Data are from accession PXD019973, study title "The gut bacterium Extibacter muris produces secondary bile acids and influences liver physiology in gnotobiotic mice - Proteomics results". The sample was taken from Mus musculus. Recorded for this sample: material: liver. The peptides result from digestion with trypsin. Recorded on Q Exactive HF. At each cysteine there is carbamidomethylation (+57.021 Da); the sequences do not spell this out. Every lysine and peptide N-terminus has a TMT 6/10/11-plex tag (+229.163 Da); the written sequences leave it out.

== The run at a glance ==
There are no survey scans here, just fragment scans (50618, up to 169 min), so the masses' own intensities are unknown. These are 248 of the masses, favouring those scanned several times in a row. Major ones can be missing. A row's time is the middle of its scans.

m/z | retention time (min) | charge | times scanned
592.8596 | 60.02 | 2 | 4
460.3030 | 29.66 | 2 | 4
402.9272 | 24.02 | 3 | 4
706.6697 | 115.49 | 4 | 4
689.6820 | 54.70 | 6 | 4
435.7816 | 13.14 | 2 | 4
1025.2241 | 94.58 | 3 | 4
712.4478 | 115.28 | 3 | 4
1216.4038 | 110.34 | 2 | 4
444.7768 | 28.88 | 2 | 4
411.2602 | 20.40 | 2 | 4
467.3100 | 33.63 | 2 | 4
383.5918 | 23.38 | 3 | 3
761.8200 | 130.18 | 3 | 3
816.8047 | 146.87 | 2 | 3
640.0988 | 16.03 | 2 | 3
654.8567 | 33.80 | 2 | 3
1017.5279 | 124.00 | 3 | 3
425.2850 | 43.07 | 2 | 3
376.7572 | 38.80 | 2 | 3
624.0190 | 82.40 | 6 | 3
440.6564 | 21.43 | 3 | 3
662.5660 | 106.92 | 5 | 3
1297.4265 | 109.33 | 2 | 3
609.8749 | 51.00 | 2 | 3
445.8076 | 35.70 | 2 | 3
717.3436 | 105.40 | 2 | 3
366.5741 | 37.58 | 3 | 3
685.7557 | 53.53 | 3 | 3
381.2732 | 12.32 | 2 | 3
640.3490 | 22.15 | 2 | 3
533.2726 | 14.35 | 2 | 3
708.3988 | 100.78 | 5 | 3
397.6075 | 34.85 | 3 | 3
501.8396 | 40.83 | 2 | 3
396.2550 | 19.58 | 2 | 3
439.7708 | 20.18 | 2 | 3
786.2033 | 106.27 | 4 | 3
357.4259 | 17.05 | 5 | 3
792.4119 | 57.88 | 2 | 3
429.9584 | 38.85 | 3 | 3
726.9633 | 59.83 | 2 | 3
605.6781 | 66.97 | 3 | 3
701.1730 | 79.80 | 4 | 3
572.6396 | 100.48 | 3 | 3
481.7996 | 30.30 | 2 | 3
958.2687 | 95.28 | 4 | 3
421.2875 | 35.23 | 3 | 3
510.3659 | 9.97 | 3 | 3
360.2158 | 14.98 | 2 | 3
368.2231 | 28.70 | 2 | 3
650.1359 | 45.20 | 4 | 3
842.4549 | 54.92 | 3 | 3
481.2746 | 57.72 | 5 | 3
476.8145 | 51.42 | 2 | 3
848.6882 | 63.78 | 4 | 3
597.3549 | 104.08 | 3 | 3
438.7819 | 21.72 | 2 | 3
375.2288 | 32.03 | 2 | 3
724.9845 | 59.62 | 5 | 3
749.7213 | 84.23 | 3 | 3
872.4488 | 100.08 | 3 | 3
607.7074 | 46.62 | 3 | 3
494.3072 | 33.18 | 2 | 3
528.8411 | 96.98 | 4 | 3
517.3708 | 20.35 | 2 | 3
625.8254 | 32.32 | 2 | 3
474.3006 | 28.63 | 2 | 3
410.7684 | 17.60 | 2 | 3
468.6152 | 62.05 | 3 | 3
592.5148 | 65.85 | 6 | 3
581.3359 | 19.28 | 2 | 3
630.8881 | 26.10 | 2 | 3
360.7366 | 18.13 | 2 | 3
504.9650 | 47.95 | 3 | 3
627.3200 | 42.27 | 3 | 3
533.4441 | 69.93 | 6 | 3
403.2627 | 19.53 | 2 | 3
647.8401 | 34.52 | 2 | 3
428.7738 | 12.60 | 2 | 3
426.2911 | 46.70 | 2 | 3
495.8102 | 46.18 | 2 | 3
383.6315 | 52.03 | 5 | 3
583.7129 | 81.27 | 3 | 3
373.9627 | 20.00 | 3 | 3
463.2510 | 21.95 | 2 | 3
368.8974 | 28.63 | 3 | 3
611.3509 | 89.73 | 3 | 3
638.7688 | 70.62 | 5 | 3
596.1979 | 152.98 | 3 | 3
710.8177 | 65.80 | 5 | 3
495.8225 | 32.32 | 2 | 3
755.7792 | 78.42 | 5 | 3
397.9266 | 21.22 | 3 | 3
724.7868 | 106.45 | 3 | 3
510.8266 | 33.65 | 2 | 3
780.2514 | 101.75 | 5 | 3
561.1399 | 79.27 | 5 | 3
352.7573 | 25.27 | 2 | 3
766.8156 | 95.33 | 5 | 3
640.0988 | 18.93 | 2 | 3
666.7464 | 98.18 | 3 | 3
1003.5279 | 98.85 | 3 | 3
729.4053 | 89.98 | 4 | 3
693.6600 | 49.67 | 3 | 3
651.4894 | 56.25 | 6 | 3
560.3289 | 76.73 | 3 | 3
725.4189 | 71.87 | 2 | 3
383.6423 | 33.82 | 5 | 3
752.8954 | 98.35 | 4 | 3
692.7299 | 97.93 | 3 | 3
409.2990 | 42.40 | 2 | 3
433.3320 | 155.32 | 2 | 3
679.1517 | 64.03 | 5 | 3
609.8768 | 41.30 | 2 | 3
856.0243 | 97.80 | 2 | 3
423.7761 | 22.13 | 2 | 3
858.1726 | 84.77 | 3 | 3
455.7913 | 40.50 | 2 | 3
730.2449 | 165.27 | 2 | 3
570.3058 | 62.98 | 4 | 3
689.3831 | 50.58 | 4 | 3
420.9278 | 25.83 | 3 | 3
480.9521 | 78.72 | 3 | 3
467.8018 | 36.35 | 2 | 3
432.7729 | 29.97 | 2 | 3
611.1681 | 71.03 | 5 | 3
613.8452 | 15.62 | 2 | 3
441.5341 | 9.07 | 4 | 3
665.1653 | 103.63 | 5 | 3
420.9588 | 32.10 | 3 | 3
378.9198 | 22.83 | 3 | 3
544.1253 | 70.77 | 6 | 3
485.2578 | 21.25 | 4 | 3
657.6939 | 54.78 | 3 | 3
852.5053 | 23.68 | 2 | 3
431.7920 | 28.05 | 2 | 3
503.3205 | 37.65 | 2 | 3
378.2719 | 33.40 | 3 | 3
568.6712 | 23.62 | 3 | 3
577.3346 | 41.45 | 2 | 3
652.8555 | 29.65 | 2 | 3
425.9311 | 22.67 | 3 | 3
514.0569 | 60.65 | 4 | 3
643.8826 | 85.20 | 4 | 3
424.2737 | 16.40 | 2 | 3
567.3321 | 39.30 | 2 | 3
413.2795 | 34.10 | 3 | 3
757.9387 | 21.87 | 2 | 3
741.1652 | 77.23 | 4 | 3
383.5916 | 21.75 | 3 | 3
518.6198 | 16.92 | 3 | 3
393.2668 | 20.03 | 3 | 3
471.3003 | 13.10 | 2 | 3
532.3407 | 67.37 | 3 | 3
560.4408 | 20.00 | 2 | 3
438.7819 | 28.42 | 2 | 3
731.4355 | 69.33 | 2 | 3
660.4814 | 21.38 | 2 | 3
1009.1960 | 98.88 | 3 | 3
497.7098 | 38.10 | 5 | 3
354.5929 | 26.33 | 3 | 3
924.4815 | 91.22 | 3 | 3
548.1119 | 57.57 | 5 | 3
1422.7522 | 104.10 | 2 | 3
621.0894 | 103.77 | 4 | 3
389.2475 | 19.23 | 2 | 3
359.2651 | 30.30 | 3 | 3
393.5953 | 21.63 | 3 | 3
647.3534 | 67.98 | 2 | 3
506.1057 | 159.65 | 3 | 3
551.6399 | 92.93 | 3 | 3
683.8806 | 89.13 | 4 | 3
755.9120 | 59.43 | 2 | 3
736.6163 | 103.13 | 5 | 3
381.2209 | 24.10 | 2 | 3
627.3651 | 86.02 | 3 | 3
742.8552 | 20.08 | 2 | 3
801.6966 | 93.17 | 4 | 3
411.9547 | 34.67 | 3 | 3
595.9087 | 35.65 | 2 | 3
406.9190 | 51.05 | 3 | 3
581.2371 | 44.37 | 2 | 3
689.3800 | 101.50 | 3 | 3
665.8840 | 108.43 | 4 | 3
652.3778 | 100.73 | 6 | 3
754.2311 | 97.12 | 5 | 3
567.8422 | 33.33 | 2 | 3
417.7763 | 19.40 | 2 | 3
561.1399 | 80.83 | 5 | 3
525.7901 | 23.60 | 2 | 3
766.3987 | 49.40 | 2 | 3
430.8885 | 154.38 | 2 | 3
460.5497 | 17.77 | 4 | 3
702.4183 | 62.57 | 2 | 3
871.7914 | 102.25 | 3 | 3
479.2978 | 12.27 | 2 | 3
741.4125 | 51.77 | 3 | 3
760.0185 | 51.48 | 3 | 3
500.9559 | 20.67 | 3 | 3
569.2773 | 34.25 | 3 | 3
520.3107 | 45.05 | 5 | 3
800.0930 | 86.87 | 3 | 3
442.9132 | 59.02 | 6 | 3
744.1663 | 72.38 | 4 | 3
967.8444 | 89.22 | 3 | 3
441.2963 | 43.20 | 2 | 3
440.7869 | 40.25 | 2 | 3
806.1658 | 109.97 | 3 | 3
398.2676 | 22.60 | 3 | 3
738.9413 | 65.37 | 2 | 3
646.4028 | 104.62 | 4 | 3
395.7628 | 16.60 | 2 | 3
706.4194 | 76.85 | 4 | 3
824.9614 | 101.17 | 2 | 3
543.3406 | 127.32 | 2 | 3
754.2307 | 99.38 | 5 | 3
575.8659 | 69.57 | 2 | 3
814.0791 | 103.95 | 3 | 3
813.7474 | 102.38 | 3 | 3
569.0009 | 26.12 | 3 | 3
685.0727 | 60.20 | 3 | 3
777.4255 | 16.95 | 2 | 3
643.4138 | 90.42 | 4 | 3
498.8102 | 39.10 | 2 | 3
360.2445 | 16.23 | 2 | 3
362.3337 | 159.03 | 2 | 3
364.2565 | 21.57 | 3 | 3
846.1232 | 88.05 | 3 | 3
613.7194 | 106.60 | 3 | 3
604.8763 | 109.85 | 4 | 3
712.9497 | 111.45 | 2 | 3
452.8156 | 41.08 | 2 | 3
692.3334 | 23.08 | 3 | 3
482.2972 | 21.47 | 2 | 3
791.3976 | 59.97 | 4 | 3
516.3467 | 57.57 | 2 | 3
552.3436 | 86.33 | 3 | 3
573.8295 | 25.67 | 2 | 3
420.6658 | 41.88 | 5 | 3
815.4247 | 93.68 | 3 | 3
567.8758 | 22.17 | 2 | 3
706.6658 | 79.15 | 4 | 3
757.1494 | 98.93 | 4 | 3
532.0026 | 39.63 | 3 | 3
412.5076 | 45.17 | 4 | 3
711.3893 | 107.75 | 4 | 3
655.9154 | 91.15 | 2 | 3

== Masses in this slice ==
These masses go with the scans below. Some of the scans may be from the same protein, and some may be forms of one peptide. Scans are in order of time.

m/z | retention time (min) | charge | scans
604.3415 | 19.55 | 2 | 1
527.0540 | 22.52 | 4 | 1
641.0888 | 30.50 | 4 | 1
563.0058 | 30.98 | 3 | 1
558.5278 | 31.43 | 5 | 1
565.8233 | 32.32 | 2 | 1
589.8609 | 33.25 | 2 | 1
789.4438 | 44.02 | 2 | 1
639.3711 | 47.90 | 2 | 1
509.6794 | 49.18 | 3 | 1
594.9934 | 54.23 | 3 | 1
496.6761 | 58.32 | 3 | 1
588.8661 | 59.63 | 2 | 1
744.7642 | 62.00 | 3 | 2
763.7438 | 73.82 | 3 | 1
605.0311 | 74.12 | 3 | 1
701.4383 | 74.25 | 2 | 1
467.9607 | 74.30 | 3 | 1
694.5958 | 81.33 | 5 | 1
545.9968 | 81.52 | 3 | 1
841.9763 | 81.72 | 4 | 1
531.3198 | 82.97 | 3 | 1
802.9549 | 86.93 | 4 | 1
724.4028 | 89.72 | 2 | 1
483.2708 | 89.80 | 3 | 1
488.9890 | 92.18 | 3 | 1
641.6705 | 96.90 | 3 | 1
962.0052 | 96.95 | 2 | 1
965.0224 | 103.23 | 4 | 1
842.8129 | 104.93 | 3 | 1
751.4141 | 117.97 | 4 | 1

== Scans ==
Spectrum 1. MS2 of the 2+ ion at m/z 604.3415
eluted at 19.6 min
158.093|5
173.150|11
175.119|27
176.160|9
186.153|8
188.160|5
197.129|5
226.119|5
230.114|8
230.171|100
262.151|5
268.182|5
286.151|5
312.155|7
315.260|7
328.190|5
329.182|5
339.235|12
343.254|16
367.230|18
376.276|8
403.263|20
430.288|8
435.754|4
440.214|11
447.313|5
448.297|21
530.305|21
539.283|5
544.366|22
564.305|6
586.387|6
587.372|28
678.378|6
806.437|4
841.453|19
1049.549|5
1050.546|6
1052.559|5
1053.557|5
Call: HPVDQVQR
Estimated confidence: 99%
Identified fragments:
  158.093 y1-NH3
  175.119 y1
  230.171 cleaved tag
  286.151 y2-NH3
  312.155 int. PVD
  339.235 a1
  367.230 b1
  440.214 int. PVDQ
  530.305 y4
  539.283 int. PVDQV
  678.378 b4
  806.437 b5
  841.453 y7

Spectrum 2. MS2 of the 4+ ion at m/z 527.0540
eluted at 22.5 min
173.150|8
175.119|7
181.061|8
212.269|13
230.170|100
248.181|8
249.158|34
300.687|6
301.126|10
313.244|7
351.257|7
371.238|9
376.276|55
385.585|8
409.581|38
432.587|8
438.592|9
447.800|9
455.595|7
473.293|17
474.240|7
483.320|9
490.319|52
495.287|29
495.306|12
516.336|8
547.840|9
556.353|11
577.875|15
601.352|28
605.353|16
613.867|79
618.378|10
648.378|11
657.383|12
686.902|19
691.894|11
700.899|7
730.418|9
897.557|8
Call: KRPAAEDSSSQNK
Estimated confidence: 99%
Identified fragments:
  230.170 cleaved tag
  371.238 b6³⁺
  376.276 y1
  409.581 b7³⁺
  438.592 b8³⁺
  447.800 b4-NH3²⁺
  473.293 y2-NH3
  483.320 b5-NH3²⁺
  490.319 y2
  547.840 b6-NH3²⁺
  556.353 b6²⁺
  601.352 y3-NH3
  605.353 b7-NH3²⁺
  613.867 b7²⁺
  618.378 y3
  648.378 b8-H2O²⁺
  657.383 b8²⁺
  691.894 b9-H2O²⁺
  700.899 b9²⁺

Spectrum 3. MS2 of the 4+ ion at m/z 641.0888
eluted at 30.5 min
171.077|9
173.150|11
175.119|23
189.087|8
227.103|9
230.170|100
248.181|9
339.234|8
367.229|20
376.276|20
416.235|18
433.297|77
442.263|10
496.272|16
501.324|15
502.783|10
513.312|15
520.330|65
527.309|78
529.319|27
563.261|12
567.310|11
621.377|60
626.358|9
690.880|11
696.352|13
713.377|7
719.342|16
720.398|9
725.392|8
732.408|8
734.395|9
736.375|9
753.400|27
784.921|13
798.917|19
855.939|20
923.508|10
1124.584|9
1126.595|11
Call: HEAEKPETSENTETSGK
Estimated confidence: 99%
Identified fragments:
  171.077 int. TS-H2O
  189.087 int. TS
  227.103 int. PE
  230.170 cleaved tag
  339.234 a1
  367.229 b1
  376.276 y1
  433.297 y2
  496.272 b2
  520.330 y3
  527.309 b5²⁺
  567.310 b3
  621.377 y4
  690.880 b8²⁺
  696.352 b4
  725.392 b9-H2O²⁺
  732.408 y5-H2O
  734.395 b9²⁺
  798.917 b10²⁺
  855.939 b11²⁺

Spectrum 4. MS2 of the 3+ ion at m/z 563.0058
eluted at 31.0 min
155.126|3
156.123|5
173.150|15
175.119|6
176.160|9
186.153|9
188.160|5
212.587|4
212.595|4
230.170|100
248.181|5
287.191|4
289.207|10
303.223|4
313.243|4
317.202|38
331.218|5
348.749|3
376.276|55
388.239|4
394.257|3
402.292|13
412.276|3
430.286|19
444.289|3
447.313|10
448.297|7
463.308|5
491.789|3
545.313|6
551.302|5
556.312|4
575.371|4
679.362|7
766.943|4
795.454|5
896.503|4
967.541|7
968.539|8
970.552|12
Call: KHEEELSK
Estimated confidence: 99%
Identified fragments:
  230.170 cleaved tag
  376.276 y1
  463.308 y2
  491.789 b4²⁺
  556.312 b5²⁺

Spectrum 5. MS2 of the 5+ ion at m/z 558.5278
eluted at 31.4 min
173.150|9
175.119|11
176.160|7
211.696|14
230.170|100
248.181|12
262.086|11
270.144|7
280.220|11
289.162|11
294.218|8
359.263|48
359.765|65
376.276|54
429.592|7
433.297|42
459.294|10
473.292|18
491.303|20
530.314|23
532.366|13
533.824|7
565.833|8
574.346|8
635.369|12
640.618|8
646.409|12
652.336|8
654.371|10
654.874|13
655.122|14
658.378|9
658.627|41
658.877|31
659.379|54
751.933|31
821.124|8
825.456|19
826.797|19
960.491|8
Call: KQTENARPSGEKENVGK
Estimated confidence: 99%
Identified fragments:
  230.170 cleaved tag
  294.218 b1²⁺
  376.276 y1
  429.592 b7³⁺
  433.297 y2
  473.292 b4²⁺
  530.314 b5²⁺
  532.366 y3
  565.833 b6²⁺
  635.369 b7-NH3²⁺
  646.409 y4
  751.933 y10²⁺

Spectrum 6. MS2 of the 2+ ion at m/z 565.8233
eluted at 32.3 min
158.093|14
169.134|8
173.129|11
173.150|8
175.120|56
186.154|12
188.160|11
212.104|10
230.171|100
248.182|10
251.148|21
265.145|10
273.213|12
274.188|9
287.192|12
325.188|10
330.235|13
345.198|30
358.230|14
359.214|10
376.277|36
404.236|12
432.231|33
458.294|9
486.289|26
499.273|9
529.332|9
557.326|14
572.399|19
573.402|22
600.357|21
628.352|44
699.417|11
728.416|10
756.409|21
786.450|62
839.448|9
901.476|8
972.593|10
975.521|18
Call: DSPVQTVR
Estimated confidence: 99%
Identified fragments:
  158.093 y1-NH3
  175.120 y1
  230.171 cleaved tag
  274.188 y2
  325.188 int. PVQ
  345.198 b1
  404.236 a2
  432.231 b2
  600.357 a4
  628.352 b4
  699.417 y6
  728.416 a5
  756.409 b5
  786.450 y7
  839.448 b6-H2O

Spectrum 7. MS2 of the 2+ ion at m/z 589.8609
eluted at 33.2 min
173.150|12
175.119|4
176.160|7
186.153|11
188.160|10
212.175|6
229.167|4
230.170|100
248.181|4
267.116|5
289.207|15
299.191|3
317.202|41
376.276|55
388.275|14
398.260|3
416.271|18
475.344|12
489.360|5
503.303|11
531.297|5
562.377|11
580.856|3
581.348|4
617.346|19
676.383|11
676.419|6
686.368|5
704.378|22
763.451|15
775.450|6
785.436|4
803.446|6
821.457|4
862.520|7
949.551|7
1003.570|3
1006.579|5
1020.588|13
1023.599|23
Call: SVSNSVK
Estimated confidence: 99%
Identified fragments:
  230.170 cleaved tag
  289.207 a1
  317.202 b1
  376.276 y1
  388.275 a2
  398.260 b2-H2O
  416.271 b2
  475.344 y2
  503.303 b3
  562.377 y3
  580.856 p-H2O²⁺
  581.348 p-NH3²⁺
  617.346 b4
  676.383 a5
  676.419 y4
  686.368 b5-H2O
  704.378 b5
  763.451 y5
  775.450 a6
  785.436 b6-H2O
  803.446 b6
  862.520 y6

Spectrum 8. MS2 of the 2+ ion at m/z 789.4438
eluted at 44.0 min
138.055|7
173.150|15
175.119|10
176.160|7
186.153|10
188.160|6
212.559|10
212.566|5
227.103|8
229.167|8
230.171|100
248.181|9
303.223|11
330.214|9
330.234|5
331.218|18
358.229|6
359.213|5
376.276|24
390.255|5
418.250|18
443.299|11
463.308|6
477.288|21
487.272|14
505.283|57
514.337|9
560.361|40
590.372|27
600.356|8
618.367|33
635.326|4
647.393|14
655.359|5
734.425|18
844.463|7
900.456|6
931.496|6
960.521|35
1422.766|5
Call: TSSLPESSPSK
Estimated confidence: 99%
Identified fragments:
  227.103 int. PE
  230.171 cleaved tag
  303.223 a1
  331.218 b1
  376.276 y1
  390.255 a2
  418.250 b2
  463.308 y2
  477.288 a3
  487.272 b3-H2O
  505.283 b3
  560.361 y3
  590.372 a4
  600.356 b4-H2O
  618.367 b4
  647.393 y4
  734.425 y5
  844.463 b6
  931.496 b7
  960.521 y7

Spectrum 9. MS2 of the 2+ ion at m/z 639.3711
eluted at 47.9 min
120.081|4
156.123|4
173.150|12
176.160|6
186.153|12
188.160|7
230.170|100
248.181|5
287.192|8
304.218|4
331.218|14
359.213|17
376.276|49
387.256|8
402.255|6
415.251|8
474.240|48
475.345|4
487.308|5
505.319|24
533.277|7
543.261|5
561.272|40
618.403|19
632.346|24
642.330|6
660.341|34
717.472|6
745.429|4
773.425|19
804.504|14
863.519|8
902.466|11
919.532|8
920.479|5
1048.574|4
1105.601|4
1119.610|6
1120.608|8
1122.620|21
Call: EDSVIEK
Estimated confidence: 99%
Identified fragments:
  230.170 cleaved tag
  331.218 a1
  359.213 b1
  376.276 y1
  474.240 b2
  487.308 y2-H2O
  505.319 y2
  533.277 a3
  543.261 b3-H2O
  561.272 b3
  618.403 y3
  632.346 a4
  642.330 b4-H2O
  660.341 b4
  717.472 y4
  745.429 a5
  773.425 b5
  804.504 y5
  902.466 b6
  919.532 y6

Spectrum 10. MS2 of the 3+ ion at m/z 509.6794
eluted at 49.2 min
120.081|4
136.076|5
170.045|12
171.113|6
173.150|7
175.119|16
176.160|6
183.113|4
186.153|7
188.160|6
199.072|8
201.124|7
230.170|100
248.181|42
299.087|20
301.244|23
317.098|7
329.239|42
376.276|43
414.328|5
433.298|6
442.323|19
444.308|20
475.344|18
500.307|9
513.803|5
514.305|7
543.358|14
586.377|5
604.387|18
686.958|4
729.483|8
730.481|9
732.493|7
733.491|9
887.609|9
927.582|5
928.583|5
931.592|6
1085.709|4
Call: VIPTPGKK
Estimated confidence: 60%
Identified fragments:
  230.170 cleaved tag
  301.244 a1
  329.239 b1
  376.276 y1
  414.328 a2
  442.323 b2
  444.308 y4²⁺
  543.358 y6²⁺
  887.609 y4
  1085.709 y6

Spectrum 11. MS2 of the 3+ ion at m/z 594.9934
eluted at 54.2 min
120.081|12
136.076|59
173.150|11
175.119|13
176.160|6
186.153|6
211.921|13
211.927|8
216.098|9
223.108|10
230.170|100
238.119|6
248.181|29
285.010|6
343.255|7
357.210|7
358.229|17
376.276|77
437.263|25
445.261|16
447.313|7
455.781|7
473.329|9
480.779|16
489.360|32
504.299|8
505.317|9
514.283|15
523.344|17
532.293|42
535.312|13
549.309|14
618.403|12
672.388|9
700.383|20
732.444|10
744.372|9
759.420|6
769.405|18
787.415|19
Call: QSSPASYTNELK
Estimated confidence: 99%
Identified fragments:
  136.076 imm. Y
  216.098 int. TN
  230.170 cleaved tag
  358.229 b1
  376.276 y1
  445.261 b2
  489.360 y2
  504.299 a3
  514.283 b3-H2O
  532.293 b3
  618.403 y3
  672.388 a5
  700.383 b5
  732.444 y4
  759.420 a6
  769.405 b6-H2O
  787.415 b6

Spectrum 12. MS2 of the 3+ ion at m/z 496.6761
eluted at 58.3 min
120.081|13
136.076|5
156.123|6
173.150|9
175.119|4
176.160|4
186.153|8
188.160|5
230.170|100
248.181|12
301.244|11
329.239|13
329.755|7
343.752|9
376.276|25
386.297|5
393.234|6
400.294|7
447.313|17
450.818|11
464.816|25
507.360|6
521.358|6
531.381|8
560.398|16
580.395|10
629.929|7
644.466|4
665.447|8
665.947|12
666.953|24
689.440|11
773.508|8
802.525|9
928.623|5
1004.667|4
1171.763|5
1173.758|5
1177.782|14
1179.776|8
Call: VKLELAK
Estimated confidence: 99%
Identified fragments:
  230.170 cleaved tag
  301.244 a1
  329.239 b1
  343.752 b2²⁺
  376.276 y1
  400.294 b3²⁺
  447.313 y2
  464.816 b4²⁺
  521.358 b5²⁺
  560.398 y3
  580.395 y6²⁺
  689.440 y4
  802.525 y5
  928.623 b4

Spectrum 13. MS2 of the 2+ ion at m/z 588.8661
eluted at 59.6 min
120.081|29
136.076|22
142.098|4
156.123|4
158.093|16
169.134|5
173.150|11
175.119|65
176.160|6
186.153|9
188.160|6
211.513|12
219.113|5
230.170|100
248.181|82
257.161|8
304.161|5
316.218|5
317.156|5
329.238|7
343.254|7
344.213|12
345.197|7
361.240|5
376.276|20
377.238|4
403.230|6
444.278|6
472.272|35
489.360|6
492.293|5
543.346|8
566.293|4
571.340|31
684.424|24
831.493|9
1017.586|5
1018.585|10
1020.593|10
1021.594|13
Call: NQVIFAVR as its M+1 isotope
Estimated confidence: 90%
Identified fragments:
  120.081 imm. F
  158.093 y1-NH3
  175.119 y1
  230.170 cleaved tag
  257.161 y2-NH3
  316.218 a1
  344.213 b1
  444.278 a2
  472.272 b2
  492.293 y4
  543.346 a3
  571.340 b3
  684.424 b4
  831.493 b5

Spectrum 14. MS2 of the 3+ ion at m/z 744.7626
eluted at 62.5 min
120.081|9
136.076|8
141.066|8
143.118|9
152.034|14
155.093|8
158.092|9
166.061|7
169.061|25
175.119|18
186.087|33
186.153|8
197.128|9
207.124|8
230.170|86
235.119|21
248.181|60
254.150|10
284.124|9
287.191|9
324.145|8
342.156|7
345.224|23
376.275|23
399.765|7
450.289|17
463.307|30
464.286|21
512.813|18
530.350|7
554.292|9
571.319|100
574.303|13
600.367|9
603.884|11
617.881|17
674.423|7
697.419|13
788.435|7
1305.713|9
Call: GPGKEPPLLAQDPEGIR
Estimated confidence: 99%
Identified fragments:
  158.092 y1-NH3
  175.119 y1
  230.170 cleaved tag
  284.124 int. PEG
  287.191 b1
  345.224 y3
  399.765 b4²⁺
  464.286 b5²⁺
  512.813 b6²⁺
  554.292 y5-NH3
  571.319 y5
  617.881 b8²⁺
  674.423 b9²⁺
  1305.713 y12

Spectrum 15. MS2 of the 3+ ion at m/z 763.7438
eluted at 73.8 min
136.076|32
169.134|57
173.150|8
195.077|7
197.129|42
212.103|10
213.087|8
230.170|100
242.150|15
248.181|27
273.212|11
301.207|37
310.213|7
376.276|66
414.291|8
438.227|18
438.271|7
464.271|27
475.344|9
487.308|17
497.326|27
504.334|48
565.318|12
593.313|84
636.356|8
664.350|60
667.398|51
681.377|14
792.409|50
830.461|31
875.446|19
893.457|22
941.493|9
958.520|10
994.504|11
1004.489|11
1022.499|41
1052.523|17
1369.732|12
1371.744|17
Call: AYEAQTEPVLQYYQK
Estimated confidence: 99%
Identified fragments:
  136.076 imm. Y
  169.134 int. PV-CO
  197.129 int. PV
  230.170 cleaved tag
  242.150 int. LQ
  273.212 a1
  301.207 b1
  310.213 int. PVL
  376.276 y1
  438.271 int. PVLQ
  464.271 b2
  487.308 y2-NH3
  504.334 y2
  565.318 a3
  593.313 b3
  636.356 a4
  664.350 b4
  667.398 y3
  792.409 b5
  830.461 y4
  875.446 b6-H2O
  893.457 b6
  941.493 y5-NH3
  958.520 y5
  994.504 a7
  1004.489 b7-H2O
  1022.499 b7

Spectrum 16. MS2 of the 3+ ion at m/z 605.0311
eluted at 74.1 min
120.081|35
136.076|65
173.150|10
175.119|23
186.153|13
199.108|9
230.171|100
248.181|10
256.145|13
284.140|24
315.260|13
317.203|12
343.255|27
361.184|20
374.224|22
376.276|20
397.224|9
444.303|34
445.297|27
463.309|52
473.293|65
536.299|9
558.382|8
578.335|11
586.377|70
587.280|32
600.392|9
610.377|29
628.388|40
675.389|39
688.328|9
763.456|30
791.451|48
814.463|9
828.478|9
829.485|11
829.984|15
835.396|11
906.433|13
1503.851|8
Call: SGVLPWLRPDSK
Estimated confidence: 99%
Identified fragments:
  230.171 cleaved tag
  317.203 b1
  374.224 b2
  376.276 y1
  397.224 int. LPW
  445.297 a3
  463.309 y2
  473.293 b3
  558.382 a4
  578.335 y3
  586.377 b4
  675.389 y4
  814.463 y5-NH3

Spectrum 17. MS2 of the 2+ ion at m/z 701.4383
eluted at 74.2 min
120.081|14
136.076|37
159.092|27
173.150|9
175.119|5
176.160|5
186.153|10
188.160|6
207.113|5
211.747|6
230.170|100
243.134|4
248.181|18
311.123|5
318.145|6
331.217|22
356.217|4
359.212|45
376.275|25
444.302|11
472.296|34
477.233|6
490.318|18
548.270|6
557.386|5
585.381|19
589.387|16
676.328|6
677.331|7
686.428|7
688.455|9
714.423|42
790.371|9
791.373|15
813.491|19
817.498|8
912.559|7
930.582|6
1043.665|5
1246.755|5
Call: ELLEVVNK
Estimated confidence: 99%
Identified fragments:
  230.170 cleaved tag
  243.134 int. LE
  331.217 a1
  356.217 int. LLE
  359.212 b1
  376.275 y1
  444.302 a2
  472.296 b2
  490.318 y2
  557.386 a3
  585.381 b3
  589.387 y3
  686.428 a4
  688.455 y4
  714.423 b4
  813.491 b5
  817.498 y5
  912.559 b6
  930.582 y6
  1043.665 y7

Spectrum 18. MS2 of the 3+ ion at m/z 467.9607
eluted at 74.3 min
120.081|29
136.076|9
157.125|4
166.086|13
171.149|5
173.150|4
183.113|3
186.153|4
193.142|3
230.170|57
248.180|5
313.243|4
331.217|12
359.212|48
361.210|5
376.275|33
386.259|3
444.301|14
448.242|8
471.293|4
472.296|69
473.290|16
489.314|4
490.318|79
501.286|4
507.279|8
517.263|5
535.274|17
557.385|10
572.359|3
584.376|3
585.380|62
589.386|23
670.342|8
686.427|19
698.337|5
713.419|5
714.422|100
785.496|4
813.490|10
The same neutral mass as scan 17, in a different charge state and at about the same time. Shared peaks include that scan's b1, b2, b3, b4, b5, y1, y2 and y3.
Call: ELLEVVNK
Estimated confidence: 99%
Identified fragments:
  230.170 cleaved tag
  331.217 a1
  359.212 b1
  376.275 y1
  444.301 a2
  472.296 b2
  473.290 y2-NH3
  490.318 y2
  557.385 a3
  572.359 y3-NH3
  585.380 b3
  589.386 y3
  686.427 a4
  714.422 b4
  785.496 a5
  813.490 b5

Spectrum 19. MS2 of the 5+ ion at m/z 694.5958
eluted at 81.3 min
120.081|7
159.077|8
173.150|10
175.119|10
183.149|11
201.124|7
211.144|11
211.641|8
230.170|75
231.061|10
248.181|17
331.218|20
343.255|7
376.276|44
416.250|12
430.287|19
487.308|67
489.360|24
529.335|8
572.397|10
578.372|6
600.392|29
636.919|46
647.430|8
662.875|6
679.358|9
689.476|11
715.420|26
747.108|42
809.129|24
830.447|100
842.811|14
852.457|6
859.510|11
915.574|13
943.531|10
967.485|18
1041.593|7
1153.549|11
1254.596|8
Call: TVGIDDLTGEPLIQREDDKPETVIK
Estimated confidence: 99%
Identified fragments:
  159.077 int. TG
  183.149 int. PL-CO
  201.124 int. TV
  211.144 int. PL
  230.170 cleaved tag
  231.061 int. DD
  331.218 b1
  376.276 y1
  430.287 b2
  487.308 b3
  489.360 y2
  572.397 a4
  600.392 b4
  636.919 y7²⁺
  689.476 y4
  715.420 b5
  747.108 y15³⁺
  809.129 y17³⁺
  830.447 b6
  842.811 y18³⁺
  915.574 y6
  943.531 b7

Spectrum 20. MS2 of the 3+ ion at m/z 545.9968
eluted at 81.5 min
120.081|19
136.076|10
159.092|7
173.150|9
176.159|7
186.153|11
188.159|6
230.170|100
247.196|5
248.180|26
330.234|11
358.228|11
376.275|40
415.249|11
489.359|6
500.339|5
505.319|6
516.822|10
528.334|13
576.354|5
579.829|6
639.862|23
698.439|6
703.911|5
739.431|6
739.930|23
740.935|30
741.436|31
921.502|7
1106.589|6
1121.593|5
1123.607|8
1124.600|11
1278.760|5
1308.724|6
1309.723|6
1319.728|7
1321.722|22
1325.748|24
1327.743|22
Call: unassigned

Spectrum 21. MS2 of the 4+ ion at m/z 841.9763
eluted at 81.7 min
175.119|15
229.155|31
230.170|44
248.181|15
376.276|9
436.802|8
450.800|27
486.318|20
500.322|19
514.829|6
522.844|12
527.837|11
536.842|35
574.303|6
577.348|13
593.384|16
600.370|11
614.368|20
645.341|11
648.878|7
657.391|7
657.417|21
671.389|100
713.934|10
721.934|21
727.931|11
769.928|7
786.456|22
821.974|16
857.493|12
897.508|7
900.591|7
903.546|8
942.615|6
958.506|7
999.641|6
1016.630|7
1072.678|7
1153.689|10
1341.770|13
Call: AKLEATLQEEAAIQQEHLEELKR
Estimated confidence: 90%
Identified fragments:
  175.119 y1
  230.170 cleaved tag
  450.800 b4²⁺
  486.318 b5²⁺
  527.837 b6-H2O²⁺
  536.842 b6²⁺
  577.348 y7²⁺
  593.384 b7²⁺
  657.417 b8²⁺
  721.934 b9²⁺
  769.928 y10²⁺
  786.456 b10²⁺
  821.974 b11²⁺
  857.493 b12²⁺
  897.508 y13²⁺
  900.591 b4
  903.546 y5
  1016.630 y6
  1072.678 b6
  1153.689 y7

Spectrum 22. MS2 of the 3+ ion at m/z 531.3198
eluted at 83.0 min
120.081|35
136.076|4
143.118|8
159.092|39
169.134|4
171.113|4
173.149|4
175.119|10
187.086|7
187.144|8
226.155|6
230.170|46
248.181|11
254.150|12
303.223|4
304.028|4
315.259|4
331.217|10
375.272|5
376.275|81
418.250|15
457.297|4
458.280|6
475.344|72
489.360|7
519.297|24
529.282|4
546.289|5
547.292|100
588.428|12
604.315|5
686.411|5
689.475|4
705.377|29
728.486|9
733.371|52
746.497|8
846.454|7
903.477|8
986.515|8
Call: TSEWIGTLVK
Estimated confidence: 99%
Identified fragments:
  143.118 int. IG-CO
  159.092 imm. W
  171.113 int. IG
  230.170 cleaved tag
  303.223 a1
  331.217 b1
  376.275 y1
  418.250 b2
  475.344 y2
  519.297 a3
  529.282 b3-H2O
  547.292 b3
  588.428 y3
  689.475 y4
  705.377 a4
  728.486 y5-H2O
  733.371 b4
  746.497 y5
  846.454 b5
  903.477 b6
  986.515 b7-H2O

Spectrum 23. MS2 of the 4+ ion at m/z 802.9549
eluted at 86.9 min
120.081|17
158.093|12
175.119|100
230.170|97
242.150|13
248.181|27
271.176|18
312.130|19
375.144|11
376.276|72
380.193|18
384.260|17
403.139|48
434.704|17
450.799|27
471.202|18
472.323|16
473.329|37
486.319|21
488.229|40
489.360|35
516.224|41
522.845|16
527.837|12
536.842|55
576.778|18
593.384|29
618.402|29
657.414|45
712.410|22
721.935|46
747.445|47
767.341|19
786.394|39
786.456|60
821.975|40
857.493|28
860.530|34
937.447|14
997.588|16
Against scan 21, this peptide measures about 156.09 Da lighter. Recurring here: scan 21's b5²⁺, b6²⁺, b7²⁺, b8²⁺, b9²⁺, b10²⁺, b11²⁺ and b12²⁺. Moved by the same mass: that scan's y5 to 747.445 (y4 here), y6 to 860.530 (y5 here), y7 to 997.588 (y6 here).
Call: AKLEATLQEEAAIQQEHLEELK
Estimated confidence: 99%
Identified fragments:
  230.170 cleaved tag
  242.150 int. LQ
  376.276 y1
  380.193 int. EHL
  450.799 b4²⁺
  486.319 b5²⁺
  489.360 y2
  527.837 b6-H2O²⁺
  536.842 b6²⁺
  593.384 b7²⁺
  618.402 y3
  657.414 b8²⁺
  721.935 b9²⁺
  747.445 y4
  786.456 b10²⁺
  821.975 b11²⁺
  857.493 b12²⁺
  860.530 y5
  997.588 y6

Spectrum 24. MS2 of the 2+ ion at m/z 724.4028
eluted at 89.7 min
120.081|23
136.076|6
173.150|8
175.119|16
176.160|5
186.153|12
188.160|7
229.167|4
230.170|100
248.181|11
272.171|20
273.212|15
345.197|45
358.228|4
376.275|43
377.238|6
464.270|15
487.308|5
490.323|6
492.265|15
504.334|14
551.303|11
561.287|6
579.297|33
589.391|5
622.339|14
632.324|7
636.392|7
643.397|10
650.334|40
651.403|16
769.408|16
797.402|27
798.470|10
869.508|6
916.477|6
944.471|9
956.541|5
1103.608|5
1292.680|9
Call: DFSAFFQK
Estimated confidence: 99%
Identified fragments:
  120.081 imm. F
  230.170 cleaved tag
  345.197 b1
  376.275 y1
  464.270 a2
  487.308 y2-NH3
  492.265 b2
  504.334 y2
  551.303 a3
  561.287 b3-H2O
  579.297 b3
  622.339 a4
  632.324 b4-H2O
  650.334 b4
  651.403 y3
  769.408 a5
  797.402 b5
  798.470 y4
  869.508 y5
  916.477 a6
  944.471 b6
  956.541 y6
  1103.608 y7

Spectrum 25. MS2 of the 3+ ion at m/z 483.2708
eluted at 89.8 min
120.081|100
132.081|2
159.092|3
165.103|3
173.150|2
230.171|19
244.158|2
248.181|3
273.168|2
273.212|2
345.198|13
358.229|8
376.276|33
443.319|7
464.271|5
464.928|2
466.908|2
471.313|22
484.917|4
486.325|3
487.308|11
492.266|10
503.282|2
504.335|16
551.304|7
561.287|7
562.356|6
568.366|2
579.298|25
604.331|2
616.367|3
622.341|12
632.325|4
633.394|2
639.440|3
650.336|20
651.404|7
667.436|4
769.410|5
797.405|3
The same neutral mass as scan 24, in a different charge state and at about the same time. Shared peaks include that scan's b1, b2, b3, b4, b5, y1, y2 and y3.
Call: DFSAFFQK
Estimated confidence: 99%
Identified fragments:
  120.081 imm. F
  230.171 cleaved tag
  244.158 y2-NH3²⁺
  345.198 b1
  376.276 y1
  464.271 a2
  486.325 y2-H2O
  487.308 y2-NH3
  492.266 b2
  504.335 y2
  551.304 a3
  561.287 b3-H2O
  579.298 b3
  622.341 a4
  632.325 b4-H2O
  650.336 b4
  651.404 y3
  769.410 a5
  797.405 b5
Probably co-isolated: AGIPVFAWK [z=3] - b2 358.229, b3 471.313, y2 562.356, b4 568.366, y3 633.394, b5 667.436

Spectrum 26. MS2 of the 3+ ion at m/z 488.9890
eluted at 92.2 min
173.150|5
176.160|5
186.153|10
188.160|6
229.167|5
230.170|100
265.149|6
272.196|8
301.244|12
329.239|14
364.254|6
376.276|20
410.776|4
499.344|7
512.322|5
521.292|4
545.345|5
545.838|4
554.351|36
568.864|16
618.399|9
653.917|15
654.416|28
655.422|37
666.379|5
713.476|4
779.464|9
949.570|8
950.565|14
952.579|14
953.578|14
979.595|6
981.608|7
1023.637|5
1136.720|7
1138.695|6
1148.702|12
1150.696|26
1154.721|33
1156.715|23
Call: VKFAGQK
Estimated confidence: 85%
Identified fragments:
  230.170 cleaved tag
  301.244 a1
  329.239 b1
  376.276 y1
  545.345 b6²⁺
  568.864 y6²⁺
  779.464 y5
  1136.720 y6

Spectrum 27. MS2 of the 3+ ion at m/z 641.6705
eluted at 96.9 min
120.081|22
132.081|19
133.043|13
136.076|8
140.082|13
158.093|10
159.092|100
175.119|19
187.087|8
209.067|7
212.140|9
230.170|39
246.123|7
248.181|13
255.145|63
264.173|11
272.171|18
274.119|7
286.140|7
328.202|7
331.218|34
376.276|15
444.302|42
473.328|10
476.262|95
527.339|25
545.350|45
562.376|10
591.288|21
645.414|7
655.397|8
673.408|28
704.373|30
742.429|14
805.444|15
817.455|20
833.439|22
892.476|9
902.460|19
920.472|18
Call: TLTQCSWLLDGFPR
Estimated confidence: 99%
Identified fragments:
  120.081 imm. F
  133.043 imm. C(cam)
  158.093 y1-NH3
  159.092 imm. W
  175.119 y1
  230.170 cleaved tag
  246.123 int. SW-CO
  255.145 y2-NH3
  272.171 y2
  274.119 int. SW
  286.140 int. LDG
  331.218 b1
  444.302 b2
  476.262 y4
  527.339 b3-H2O
  545.350 b3
  591.288 y5
  645.414 a4
  655.397 b4-H2O
  673.408 b4
  704.373 y6
  805.444 a5
  817.455 y7
  833.439 b5
  892.476 a6
  902.460 b6-H2O
  920.472 b6

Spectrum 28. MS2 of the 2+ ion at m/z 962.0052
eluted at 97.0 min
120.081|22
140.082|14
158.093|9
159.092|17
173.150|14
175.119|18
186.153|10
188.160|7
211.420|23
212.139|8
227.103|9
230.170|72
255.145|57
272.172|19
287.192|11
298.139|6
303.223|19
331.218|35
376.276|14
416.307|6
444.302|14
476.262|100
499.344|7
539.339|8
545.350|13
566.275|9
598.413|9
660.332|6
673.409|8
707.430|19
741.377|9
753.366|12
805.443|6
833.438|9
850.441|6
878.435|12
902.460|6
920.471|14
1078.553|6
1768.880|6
Same neutral mass as scan 27, in a different charge state and at about the same time. Shared peaks include scan 27's b2, b3, b4, b5, b6, y1, y2 and y4.
Call: TLTQCSWLLDGFPR
Estimated confidence: 99%
Identified fragments:
  120.081 imm. F
  158.093 y1-NH3
  159.092 imm. W
  175.119 y1
  230.170 cleaved tag
  255.145 y2-NH3
  272.172 y2
  303.223 a1
  331.218 b1
  416.307 a2
  444.302 b2
  476.262 y4
  545.350 b3
  673.409 b4
  805.443 a5
  833.438 b5
  902.460 b6-H2O
  920.471 b6

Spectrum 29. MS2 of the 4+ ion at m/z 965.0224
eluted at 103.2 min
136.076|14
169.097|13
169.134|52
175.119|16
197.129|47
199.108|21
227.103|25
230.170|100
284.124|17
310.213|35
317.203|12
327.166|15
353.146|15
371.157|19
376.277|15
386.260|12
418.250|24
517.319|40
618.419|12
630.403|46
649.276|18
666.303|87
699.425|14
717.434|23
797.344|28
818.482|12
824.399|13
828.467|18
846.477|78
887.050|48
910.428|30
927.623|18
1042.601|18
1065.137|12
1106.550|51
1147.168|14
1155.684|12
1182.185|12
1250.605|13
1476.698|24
Call: STVLSEPVLFLKPSTAYAP(+15.99)EGSPVLMPAYCR as its M+2 isotope
Estimated confidence: 75%
Other contenders: STVLSEPVLFLKP(+15.99)STAYAPEGSPVLMPAYCR as its M+2 isotope (confidence 25%)
These differ only in where the modification sits.
Identified fragments under the best match:
  136.076 imm. Y
  169.097 int. PA
  169.134 int. PV-CO
  175.119 y1
  197.129 int. PV
  199.108 int. EP-CO
  227.103 int. EP
  230.170 cleaved tag
  310.213 int. PVL
  317.203 b1
  371.157 int. AP(+15.99)EG
  418.250 b2
  517.319 b3
  618.419 int. FLK
  630.403 b4
  649.276 y5-NH3
  666.303 y5
  699.425 b5-H2O
  717.434 b5
  797.344 y6
  818.482 a6
  828.467 b6-H2O
  846.477 b6
  887.050 b12²⁺
  910.428 y7
  927.623 int. PVLFLK
  1042.601 b8
  1065.137 b16²⁺
  1106.550 y9
  1155.684 b9
  1182.185 b18²⁺
  1250.605 y11

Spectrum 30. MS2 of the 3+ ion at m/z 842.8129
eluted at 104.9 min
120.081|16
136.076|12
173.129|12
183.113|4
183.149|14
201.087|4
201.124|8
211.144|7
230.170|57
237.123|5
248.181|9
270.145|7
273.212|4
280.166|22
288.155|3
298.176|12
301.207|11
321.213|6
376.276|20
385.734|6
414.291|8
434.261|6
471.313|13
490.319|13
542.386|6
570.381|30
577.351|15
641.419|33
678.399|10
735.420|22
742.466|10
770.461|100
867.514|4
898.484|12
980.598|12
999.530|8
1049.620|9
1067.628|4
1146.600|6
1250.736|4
Call: AIGVAEPLSISIFTYGTSNK
Estimated confidence: 99%
Identified fragments:
  120.081 imm. F
  136.076 imm. Y
  173.129 int. LS-CO
  183.113 int. LS-H2O
  183.149 int. PL-CO
  201.087 int. AE
  201.124 int. LS
  211.144 int. PL
  230.170 cleaved tag
  270.145 int. SIS-H2O
  273.212 a1
  280.166 int. PLS-H2O
  288.155 int. SIS
  298.176 int. PLS
  301.207 b1
  376.276 y1
  414.291 b2
  471.313 b3
  490.319 y2
  542.386 a4
  570.381 b4
  577.351 y3
  641.419 b5
  678.399 y4
  735.420 y5
  742.466 a6
  770.461 b6
  867.514 b7
  898.484 y6
  980.598 b8
  999.530 y7
  1049.620 b9-H2O
  1067.628 b9
  1146.600 y8

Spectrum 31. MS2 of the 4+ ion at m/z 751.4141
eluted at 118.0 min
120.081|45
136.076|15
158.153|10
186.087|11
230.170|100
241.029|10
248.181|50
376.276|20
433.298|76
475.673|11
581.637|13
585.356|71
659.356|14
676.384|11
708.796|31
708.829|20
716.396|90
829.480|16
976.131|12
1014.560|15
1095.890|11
Call: VQQMIGQIDGLITQLETTQQDGK
Estimated confidence: 90%
Identified fragments:
  186.087 int. GQ
  230.170 cleaved tag
  376.276 y1
  433.298 y2
  585.356 b3
  659.356 y4-NH3
  676.384 y4
  716.396 b4
  829.480 b5
  1014.560 b7

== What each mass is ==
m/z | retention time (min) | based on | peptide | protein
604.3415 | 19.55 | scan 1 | HPVDQVQR | Hp
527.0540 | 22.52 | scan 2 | KRPAAEDSSSQNK | Cdkn1b
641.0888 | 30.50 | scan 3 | HEAEKPETSENTETSGK | Lima1
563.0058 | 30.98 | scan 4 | KHEEELSK | Hsd3b5
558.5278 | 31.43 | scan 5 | KQTENARPSGEKENVGK | Lima1
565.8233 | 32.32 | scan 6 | DSPVQTVR | Agxt2
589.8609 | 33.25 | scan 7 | SVSNSVK | Ctsb
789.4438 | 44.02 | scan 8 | TSSLPESSPSK | Lima1
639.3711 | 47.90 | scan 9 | EDSVIEK | Letm1
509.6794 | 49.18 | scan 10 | VIPTPGKK (uncertain) | -
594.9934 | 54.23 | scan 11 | QSSPASYTNELK | Lima1
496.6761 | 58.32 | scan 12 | VKLELAK | Letm1
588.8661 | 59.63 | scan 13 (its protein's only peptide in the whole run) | NQVIFAVR as its M+1 isotope | Mocs2 (rests on one peptide)
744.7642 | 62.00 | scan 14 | GPGKEPPLLAQDPEGIR | Apoa5
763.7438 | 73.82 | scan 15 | AYEAQTEPVLQYYQK | Ak3
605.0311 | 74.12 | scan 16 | SGVLPWLRPDSK | Mat1a
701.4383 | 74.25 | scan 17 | ELLEVVNK | Mat1a
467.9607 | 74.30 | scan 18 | ELLEVVNK | Mat1a
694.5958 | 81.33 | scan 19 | TVGIDDLTGEPLIQREDDKPETVIK | Ak3
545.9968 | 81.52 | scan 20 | unknown | -
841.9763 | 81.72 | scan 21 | AKLEATLQEEAAIQQEHLEELKR | Letm1
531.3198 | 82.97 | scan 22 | TSEWIGTLVK | Hsd3b5
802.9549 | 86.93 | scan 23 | AKLEATLQEEAAIQQEHLEELK | Letm1
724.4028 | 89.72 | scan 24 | DFSAFFQK | Letm1
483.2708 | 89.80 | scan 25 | DFSAFFQK | Letm1
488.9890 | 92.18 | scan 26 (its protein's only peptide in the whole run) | VKFAGQK | Mettl18 (rests on one peptide)
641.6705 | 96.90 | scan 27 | TLTQCSWLLDGFPR | Ak3
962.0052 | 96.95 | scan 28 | TLTQCSWLLDGFPR | Ak3
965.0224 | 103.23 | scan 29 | STVLSEPVLFLKPSTAYAP(+15.99)EGSPVLMPAYCR as its M+2 isotope (site uncertain) | Fahd1
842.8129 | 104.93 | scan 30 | AIGVAEPLSISIFTYGTSNK | Mat1a
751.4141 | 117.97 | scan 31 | VQQMIGQIDGLITQLETTQQDGK | Letm1

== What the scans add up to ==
- Scans 3, 5, 8 and 11: 4 peptides of LIM domain and actin-binding protein 1 (Lima1, Q9ERG0). These scans cover residues 170-186, 281-292, 365-375 and 633-649 of its 753 residues.
- Scans 4 and 22: 2 peptides of NADPH-dependent 3-keto-steroid reductase Hsd3b5 (Hsd3b5, Q61694). These scans cover residues 42-49 and 353-362 of its 373 residues.
- Scans 9, 12, 21, 23, 24, 25 and 31: 6 peptides of Mitochondrial proton/calcium exchanger protein (Letm1, Q9Z2I0). These scans cover residues 115-121, 255-261, 284-291, 463-485 and 611-633 of its 738 residues.
- Scans 15, 19, 27 and 28: 3 peptides of GTP:AMP phosphotransferase AK3, mitochondrial (Ak3, Q9WTP7). These scans cover residues 81-94, 147-171 and 175-189 of its 227 residues.
- Scans 16, 17, 18 and 30: 3 peptides of S-adenosylmethionine synthase isoform type-1 (Mat1a, Q91X83). These scans cover residues 171-182, 322-341 and 345-352 of its 396 residues.